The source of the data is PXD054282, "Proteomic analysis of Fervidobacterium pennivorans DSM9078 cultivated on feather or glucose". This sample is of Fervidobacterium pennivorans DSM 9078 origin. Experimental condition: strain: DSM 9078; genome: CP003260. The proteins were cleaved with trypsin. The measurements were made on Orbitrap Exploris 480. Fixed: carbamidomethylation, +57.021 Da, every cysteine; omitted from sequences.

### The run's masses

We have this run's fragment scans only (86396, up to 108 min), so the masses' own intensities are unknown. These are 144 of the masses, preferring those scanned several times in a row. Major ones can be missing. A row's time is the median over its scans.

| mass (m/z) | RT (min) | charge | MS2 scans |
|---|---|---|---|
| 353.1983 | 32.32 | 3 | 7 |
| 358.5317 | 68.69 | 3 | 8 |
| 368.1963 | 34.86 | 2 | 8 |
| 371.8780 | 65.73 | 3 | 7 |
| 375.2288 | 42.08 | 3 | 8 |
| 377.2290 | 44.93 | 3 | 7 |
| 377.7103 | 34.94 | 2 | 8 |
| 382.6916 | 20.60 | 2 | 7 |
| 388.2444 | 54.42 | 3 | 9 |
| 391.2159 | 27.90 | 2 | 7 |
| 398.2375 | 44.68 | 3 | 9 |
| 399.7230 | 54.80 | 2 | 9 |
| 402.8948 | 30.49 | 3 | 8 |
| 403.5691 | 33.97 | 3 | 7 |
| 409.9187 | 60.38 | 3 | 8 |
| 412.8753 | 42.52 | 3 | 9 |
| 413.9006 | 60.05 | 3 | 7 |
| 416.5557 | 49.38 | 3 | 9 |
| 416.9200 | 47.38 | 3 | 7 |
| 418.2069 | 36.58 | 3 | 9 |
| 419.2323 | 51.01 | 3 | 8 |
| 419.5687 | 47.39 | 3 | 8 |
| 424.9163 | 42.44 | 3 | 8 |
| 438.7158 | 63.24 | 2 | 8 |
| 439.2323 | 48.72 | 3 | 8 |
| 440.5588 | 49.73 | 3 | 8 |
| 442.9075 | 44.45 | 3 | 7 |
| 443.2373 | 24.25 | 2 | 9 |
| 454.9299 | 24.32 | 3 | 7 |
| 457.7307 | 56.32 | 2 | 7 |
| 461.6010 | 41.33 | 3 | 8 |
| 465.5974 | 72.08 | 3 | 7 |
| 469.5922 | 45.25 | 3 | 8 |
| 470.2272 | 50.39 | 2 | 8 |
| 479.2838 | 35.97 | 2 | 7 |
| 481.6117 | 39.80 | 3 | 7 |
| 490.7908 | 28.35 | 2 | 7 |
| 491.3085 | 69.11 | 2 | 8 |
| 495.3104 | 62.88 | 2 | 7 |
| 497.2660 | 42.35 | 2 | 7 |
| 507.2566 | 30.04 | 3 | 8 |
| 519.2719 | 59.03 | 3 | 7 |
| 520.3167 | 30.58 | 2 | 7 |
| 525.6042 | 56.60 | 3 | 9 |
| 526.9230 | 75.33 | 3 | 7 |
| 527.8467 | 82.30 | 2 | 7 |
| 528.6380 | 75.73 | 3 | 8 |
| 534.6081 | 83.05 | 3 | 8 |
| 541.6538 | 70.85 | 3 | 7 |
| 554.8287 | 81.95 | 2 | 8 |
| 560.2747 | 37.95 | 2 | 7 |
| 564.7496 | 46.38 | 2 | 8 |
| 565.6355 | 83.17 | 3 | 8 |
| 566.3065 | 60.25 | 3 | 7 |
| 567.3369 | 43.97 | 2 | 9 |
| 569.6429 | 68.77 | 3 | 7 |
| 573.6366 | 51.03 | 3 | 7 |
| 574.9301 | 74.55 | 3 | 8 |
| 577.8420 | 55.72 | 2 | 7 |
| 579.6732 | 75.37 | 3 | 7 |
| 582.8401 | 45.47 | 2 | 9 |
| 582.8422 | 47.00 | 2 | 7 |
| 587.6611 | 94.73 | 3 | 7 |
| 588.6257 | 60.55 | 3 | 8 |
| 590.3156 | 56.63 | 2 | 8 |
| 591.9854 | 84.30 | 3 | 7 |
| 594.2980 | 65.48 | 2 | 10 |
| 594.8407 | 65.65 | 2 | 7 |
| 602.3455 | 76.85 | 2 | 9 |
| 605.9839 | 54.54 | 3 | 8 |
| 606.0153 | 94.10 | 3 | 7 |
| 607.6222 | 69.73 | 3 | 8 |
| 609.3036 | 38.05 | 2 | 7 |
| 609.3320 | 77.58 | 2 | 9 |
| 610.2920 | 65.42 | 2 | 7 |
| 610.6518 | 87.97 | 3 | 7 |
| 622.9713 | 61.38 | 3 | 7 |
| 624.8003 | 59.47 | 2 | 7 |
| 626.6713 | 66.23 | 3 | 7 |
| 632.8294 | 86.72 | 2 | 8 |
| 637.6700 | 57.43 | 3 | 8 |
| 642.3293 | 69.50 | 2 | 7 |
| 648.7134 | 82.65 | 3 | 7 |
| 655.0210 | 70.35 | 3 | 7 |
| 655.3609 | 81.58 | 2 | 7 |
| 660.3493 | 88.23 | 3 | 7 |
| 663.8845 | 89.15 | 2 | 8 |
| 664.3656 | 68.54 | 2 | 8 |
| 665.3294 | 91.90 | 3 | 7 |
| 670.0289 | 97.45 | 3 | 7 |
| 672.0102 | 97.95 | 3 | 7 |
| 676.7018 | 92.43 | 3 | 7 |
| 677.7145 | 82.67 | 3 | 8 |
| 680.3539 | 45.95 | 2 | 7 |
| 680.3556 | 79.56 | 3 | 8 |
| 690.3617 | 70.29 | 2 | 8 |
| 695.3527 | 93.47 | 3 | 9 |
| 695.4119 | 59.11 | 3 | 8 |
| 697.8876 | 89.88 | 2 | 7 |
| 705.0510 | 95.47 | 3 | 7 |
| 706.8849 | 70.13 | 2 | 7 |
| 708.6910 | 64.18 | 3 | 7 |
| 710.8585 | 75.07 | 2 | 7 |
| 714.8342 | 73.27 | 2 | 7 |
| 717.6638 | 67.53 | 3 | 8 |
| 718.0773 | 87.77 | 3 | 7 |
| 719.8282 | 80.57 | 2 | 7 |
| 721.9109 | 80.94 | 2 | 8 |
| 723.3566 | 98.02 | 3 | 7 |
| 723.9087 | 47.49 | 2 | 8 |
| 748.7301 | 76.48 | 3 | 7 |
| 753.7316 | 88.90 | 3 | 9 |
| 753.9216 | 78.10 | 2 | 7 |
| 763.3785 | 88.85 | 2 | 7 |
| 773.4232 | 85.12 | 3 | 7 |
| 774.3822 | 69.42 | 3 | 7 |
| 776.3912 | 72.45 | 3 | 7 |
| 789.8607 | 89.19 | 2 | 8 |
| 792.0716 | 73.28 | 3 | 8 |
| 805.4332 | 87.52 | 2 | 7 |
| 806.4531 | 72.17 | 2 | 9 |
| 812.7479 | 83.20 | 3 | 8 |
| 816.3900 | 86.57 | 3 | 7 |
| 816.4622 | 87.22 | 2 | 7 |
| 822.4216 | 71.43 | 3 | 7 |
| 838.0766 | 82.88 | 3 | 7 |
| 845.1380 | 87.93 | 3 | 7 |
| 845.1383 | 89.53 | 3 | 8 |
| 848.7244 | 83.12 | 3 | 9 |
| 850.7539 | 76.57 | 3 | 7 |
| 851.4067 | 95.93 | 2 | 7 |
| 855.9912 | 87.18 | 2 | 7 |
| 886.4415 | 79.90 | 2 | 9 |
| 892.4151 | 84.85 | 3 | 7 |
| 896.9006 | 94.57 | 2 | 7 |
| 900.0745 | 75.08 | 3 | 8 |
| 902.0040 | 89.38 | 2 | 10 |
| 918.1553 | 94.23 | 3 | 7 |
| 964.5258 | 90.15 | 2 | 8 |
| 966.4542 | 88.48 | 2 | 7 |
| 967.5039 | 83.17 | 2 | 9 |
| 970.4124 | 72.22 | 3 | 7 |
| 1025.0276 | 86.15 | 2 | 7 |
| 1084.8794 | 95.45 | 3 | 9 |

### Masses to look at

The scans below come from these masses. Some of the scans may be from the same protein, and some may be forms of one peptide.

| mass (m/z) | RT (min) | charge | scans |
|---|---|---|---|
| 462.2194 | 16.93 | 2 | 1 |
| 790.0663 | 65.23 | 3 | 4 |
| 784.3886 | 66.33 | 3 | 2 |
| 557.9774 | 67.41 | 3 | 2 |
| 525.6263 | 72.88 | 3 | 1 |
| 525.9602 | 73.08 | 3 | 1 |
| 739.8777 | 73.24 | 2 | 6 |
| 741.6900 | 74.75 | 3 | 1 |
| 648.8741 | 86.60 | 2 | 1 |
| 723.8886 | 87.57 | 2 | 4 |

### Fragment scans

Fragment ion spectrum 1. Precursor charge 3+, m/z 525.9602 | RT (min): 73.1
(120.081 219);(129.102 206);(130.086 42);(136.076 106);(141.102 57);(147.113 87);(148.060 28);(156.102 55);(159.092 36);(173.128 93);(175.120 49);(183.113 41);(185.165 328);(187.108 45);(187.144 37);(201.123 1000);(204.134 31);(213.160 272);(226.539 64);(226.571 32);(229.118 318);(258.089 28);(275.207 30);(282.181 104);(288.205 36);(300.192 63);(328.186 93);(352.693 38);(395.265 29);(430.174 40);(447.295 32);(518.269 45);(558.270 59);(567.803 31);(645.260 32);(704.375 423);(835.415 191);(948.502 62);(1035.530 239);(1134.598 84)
Top candidate: DIVLVSIMPCTAKK as its M+1 isotope
Confidence: 0.99
Protein: Hydrogenase, Fe-only (Ferpe_0862, H9UBT3)
Assignments:
129.102 → y1-H2O
130.086 → y1-NH3
147.113 → y1
185.165 → IV-CO internal
187.108 → VS internal
201.123 → a2
213.160 → IV internal
229.118 → b2
258.089 → PC internal
275.207 → y2
300.192 → a3
328.186 → b3
352.693 → y6++
430.174 → PCTA internal
447.295 → y4
518.269 → y9++
558.270 → PCTAK internal
567.803 → y10++
704.375 → y6
835.415 → y7
948.502 → y8
1035.530 → y9
1134.598 → y10

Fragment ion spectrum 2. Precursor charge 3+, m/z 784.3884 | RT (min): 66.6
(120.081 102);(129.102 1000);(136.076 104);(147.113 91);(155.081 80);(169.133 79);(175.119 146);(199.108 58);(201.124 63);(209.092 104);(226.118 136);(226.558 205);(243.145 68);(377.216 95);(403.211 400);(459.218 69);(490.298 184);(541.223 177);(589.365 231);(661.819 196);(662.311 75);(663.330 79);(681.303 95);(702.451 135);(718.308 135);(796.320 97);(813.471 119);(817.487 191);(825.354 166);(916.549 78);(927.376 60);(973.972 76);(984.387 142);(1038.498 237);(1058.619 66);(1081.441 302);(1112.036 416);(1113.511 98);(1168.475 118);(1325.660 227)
Top candidate: KFEAEREEFN(-nh3)GDVDIVLTTR
Confidence: 0.65
Protein: Hydrogenase, Fe-only (Ferpe_0862, H9UBT3), if the peptide is right
Assignments:
120.081 → imm. F
175.119 → y1
377.216 → y3
459.218 → b4-NH3
490.298 → y4
589.365 → y5
702.451 → y6
718.308 → b12++
817.487 → y7
825.354 → b14++
916.549 → y8
973.972 → y17++
1038.498 → b18++
1112.036 → y19++

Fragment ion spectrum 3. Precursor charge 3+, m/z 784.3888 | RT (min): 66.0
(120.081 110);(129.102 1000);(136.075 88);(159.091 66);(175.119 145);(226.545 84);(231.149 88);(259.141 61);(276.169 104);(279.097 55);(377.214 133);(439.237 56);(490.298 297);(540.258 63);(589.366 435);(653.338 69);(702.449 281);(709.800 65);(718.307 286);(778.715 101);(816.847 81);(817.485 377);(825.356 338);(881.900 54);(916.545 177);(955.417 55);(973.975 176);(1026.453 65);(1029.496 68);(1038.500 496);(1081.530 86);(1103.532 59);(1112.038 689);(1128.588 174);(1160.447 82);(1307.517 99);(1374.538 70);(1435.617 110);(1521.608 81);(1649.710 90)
Top candidate: KFEAEREEFN(-nh3)GDVDIVLTTR
Confidence: 0.65
Protein: Hydrogenase, Fe-only (Ferpe_0862, H9UBT3), if the peptide is right
Assignments:
120.081 → imm. F
175.119 → y1
259.141 → b2-NH3
276.169 → b2
377.214 → y3
490.298 → y4
589.366 → y5
702.449 → y6
709.800 → b12-NH3++
718.307 → b12++
778.715 → precursor-NH3+++
816.847 → b14-NH3++
817.485 → y7
825.356 → b14++
881.900 → b15++
916.545 → y8
973.975 → y17++
1029.496 → b18-H2O++
1038.500 → b18++
1112.038 → y19++
1435.617 → b12
1649.710 → b14

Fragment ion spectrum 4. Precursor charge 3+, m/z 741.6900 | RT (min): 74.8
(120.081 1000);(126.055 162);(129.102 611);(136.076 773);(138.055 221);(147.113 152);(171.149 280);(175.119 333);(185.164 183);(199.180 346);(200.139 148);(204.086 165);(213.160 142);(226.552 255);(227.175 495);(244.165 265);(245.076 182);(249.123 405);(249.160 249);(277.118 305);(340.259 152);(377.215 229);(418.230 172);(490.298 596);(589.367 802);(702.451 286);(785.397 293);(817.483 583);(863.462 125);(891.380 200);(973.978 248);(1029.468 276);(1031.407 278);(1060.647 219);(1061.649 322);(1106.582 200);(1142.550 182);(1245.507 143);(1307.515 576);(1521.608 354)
Top candidate: FEAEREEFN(-nh3)GDVDIVLTTR
Confidence: 0.70
Protein: Hydrogenase, Fe-only (Ferpe_0862, H9UBT3), if the peptide is right
Assignments:
120.081 → imm. F
175.119 → y1
185.164 → IV-CO internal
213.160 → IV internal
249.123 → a2
277.118 → b2
377.215 → y3
490.298 → y4
589.367 → y5
702.451 → y6
817.483 → y7
891.380 → b7
973.978 → y17++
1307.515 → b11
1521.608 → b13

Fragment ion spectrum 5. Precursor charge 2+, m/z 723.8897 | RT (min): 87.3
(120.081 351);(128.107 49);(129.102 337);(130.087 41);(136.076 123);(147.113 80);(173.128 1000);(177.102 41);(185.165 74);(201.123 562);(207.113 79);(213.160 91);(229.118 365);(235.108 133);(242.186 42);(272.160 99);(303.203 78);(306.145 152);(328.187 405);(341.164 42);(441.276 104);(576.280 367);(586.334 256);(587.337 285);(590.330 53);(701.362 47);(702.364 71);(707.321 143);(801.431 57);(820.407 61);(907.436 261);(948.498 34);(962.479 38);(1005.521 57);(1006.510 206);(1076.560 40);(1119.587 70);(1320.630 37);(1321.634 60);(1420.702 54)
Top candidate: DIVLVSIMPCTAK
Confidence: 0.99
Protein: Hydrogenase, Fe-only (Ferpe_0862, H9UBT3)
Assignments:
129.102 → y1-H2O
130.087 → y1-NH3
147.113 → y1
185.165 → IV-CO internal
201.123 → a2
213.160 → IV internal
229.118 → b2
328.187 → b3
576.280 → y5
707.321 → y6
820.407 → y7
907.436 → y8
1006.510 → y9
1119.587 → y10
Likely also present: SIAYAIKVDEAGFVDPWGVK [z=3] - b3 272.160, y3 303.203, y5 586.334, y6 701.362

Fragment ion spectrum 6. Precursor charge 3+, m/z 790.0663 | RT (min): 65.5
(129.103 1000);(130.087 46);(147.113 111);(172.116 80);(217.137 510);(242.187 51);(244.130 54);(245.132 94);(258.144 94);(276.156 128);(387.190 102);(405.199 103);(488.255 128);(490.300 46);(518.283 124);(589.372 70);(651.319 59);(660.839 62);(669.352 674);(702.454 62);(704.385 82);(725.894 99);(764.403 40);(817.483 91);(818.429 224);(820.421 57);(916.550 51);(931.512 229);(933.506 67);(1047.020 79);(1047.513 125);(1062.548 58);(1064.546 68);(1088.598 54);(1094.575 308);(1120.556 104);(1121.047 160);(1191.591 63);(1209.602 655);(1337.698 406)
Top candidate: KFEAEREEFNGDVDIVLTTR
Confidence: 0.90
Protein: Hydrogenase, Fe-only (Ferpe_0862, H9UBT3)
Assignments:
490.300 → y4
589.372 → y5
702.454 → y6
817.483 → y7
916.550 → y8
1047.020 → b18++
1047.513 → b18++ isotope
1088.598 → y10
1120.556 → y19++

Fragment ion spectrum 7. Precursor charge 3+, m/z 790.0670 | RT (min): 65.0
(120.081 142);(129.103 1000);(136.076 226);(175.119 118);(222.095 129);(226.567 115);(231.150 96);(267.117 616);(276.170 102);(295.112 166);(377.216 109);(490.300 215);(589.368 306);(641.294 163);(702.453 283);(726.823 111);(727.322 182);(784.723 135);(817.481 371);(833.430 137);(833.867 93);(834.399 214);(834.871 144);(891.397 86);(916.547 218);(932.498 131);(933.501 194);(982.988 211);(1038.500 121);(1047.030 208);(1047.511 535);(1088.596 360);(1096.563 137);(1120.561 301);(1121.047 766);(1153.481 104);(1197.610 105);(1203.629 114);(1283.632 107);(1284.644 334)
Same precursor as scan 6. Recurring here: scan 6's y4, y5, y6, y7, y8 and y10.
Top candidate: KFEAEREEFNGDVDIVLTTR
Confidence: 0.99
Protein: Hydrogenase, Fe-only (Ferpe_0862, H9UBT3)
Assignments:
120.081 → imm. F
175.119 → y1
276.170 → b2
377.216 → y3
490.300 → y4
589.368 → y5
702.453 → y6
726.823 → b12++
727.322 → b12++ isotope
817.481 → y7
833.867 → b14++
916.547 → y8
1038.500 → b18-NH3++
1088.596 → y10

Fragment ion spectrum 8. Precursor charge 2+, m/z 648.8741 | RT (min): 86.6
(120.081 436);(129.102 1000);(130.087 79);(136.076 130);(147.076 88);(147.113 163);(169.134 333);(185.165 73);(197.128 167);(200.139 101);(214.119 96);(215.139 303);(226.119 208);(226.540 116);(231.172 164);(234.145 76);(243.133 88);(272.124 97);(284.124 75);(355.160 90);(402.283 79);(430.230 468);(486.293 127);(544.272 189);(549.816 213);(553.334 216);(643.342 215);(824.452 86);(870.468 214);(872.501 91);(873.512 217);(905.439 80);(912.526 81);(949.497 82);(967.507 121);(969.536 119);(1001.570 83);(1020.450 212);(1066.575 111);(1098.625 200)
Top candidate: EIGVDPKDIVLV
Confidence: 0.55
Protein: Hydrogenase, Fe-only (Ferpe_0862, H9UBT3), if the peptide is right
Assignments:
215.139 → a2
231.172 → y2
243.133 → b2
949.497 → b9-H2O
967.507 → b9
1066.575 → b10

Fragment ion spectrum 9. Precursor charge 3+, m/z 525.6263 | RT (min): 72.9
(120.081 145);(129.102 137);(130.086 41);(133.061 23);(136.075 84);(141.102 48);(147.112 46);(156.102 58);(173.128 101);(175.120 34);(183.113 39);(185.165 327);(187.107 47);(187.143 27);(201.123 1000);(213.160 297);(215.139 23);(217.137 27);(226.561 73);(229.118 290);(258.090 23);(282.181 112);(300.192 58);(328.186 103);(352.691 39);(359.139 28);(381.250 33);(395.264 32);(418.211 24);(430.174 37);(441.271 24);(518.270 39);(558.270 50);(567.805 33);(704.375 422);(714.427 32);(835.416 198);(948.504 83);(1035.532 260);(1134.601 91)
Relative to scan 5, the neutral mass is about 128.09 Da heavier. Recurring here: that scan's b2, b3 and y1. Shifted by that mass: that scan's y5 to 704.375 (y6 here), y6 to 835.416 (y7 here), y7 to 948.504 (y8 here), y8 to 1035.532 (y9 here), y9 to 1134.601 (y10 here).
Top candidate: DIVLVSIMPCTAKK
Confidence: 0.99
Protein: Hydrogenase, Fe-only (Ferpe_0862, H9UBT3)
Assignments:
129.102 → y1-H2O
130.086 → y1-NH3
147.112 → y1
185.165 → IV-CO internal
187.107 → VS internal
201.123 → a2
213.160 → IV internal
229.118 → b2
258.090 → PC internal
300.192 → a3
328.186 → b3
352.691 → y6++
359.139 → PCT internal
418.211 → y7++
430.174 → PCTA internal
441.271 → b4
518.270 → y9++
558.270 → PCTAK internal
567.805 → y10++
704.375 → y6
835.416 → y7
948.504 → y8
1035.532 → y9
1134.601 → y10

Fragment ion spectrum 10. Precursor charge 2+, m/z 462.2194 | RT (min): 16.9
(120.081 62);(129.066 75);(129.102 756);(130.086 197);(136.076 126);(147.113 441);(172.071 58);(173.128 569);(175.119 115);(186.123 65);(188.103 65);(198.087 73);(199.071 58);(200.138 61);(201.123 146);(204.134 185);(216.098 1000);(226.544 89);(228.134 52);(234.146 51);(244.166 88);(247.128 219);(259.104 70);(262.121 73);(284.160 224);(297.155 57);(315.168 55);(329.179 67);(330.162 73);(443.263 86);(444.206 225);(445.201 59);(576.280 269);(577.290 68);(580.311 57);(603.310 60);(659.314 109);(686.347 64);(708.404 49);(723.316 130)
Top candidate: SIM(ox)PCTAK
Confidence: 0.65
Protein: Hydrogenase, Fe-only (Ferpe_0862, H9UBT3), if the peptide is right
Assignments:
129.102 → y1-H2O
130.086 → y1-NH3
147.113 → y1
173.128 → a2
200.138 → y2-H2O
201.123 → b2
284.160 → b3-CH4SO
576.280 → y5
659.314 → y6-CH4SO
723.316 → y6

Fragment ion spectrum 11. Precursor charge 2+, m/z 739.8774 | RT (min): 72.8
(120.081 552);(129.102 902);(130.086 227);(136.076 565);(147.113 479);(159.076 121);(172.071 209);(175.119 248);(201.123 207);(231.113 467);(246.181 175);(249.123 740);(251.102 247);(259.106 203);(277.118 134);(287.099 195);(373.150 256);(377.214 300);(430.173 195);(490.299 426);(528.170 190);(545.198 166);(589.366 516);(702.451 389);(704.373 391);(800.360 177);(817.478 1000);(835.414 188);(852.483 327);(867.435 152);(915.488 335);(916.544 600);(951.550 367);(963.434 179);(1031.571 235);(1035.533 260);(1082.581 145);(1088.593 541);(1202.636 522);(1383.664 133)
Compared with scan 6, this peptide measures about 889.44 Da lighter. Shared peaks include scan 6's y4, y5, y6, y7, y8 and y10.
Top candidate: EFNGDVDIVLTTR
Confidence: 0.99
Protein: Hydrogenase, Fe-only (Ferpe_0862, H9UBT3)
Assignments:
120.081 → imm. F
172.071 → NG internal
175.119 → y1
249.123 → a2
259.106 → b2-H2O
277.118 → b2
287.099 → NGD internal
373.150 → b3-H2O
377.214 → y3
430.173 → b4-H2O
490.299 → y4
545.198 → b5-H2O
589.366 → y5
702.451 → y6
817.478 → y7
916.544 → y8
1031.571 → y9
1088.593 → y10
1202.636 → y11

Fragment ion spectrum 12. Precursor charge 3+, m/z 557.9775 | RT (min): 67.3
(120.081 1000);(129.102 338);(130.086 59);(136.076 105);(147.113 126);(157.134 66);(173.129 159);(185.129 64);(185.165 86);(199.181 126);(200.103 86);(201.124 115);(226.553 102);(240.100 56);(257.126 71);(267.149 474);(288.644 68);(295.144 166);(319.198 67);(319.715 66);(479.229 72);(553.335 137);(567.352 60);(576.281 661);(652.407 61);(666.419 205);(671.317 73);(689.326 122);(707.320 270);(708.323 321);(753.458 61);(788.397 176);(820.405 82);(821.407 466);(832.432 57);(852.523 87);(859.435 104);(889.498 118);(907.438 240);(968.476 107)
Relative to scan 5, this peptide measures about 225.15 Da heavier. Shared peaks include that scan's y1, y5, y6, y7 and y8. Shifted by that mass: scan 5's b3 to 553.335 (b5 here).
Top candidate: PKDIVLVSIMPCTAK
Confidence: 0.99
Protein: Hydrogenase, Fe-only (Ferpe_0862, H9UBT3)
Assignments:
129.102 → y1-H2O
130.086 → y1-NH3
147.113 → y1
201.124 → y2-NH3
288.644 → y5++
319.198 → y3
479.229 → y4
553.335 → b5
576.281 → y5
666.419 → b6
707.320 → y6
820.405 → y7
852.523 → b8
907.438 → y8

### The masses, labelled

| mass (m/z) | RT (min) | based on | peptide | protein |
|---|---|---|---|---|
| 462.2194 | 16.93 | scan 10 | SIM(ox)PCTAK (uncertain) | Hydrogenase, Fe-only (H9UBT3), if the peptide is right |
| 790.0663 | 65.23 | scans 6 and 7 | KFEAEREEFNGDVDIVLTTR | Hydrogenase, Fe-only (H9UBT3) |
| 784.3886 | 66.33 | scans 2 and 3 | KFEAEREEFN(-nh3)GDVDIVLTTR (uncertain) | Hydrogenase, Fe-only (H9UBT3), if the peptide is right |
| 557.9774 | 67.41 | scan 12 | PKDIVLVSIMPCTAK | Hydrogenase, Fe-only (H9UBT3) |
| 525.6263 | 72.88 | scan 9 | DIVLVSIMPCTAKK | Hydrogenase, Fe-only (H9UBT3) |
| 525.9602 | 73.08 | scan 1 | DIVLVSIMPCTAKK as its M+1 isotope | Hydrogenase, Fe-only (H9UBT3) |
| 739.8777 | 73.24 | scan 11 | EFNGDVDIVLTTR | Hydrogenase, Fe-only (H9UBT3) |
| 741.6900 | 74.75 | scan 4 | FEAEREEFN(-nh3)GDVDIVLTTR (uncertain) | Hydrogenase, Fe-only (H9UBT3), if the peptide is right |
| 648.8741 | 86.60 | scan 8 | EIGVDPKDIVLV (uncertain) | Hydrogenase, Fe-only (H9UBT3), if the peptide is right |
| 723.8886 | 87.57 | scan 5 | DIVLVSIMPCTAK | Hydrogenase, Fe-only (H9UBT3) |

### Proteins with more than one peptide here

- Scans 1, 5, 6, 7, 9, 11 and 12: 5 peptides of Hydrogenase, Fe-only (Ferpe_0862, H9UBT3). These scans cover residues 340-374 of its 668 residues. Scans 2, 3, 4, 8 and 10 may belong here too.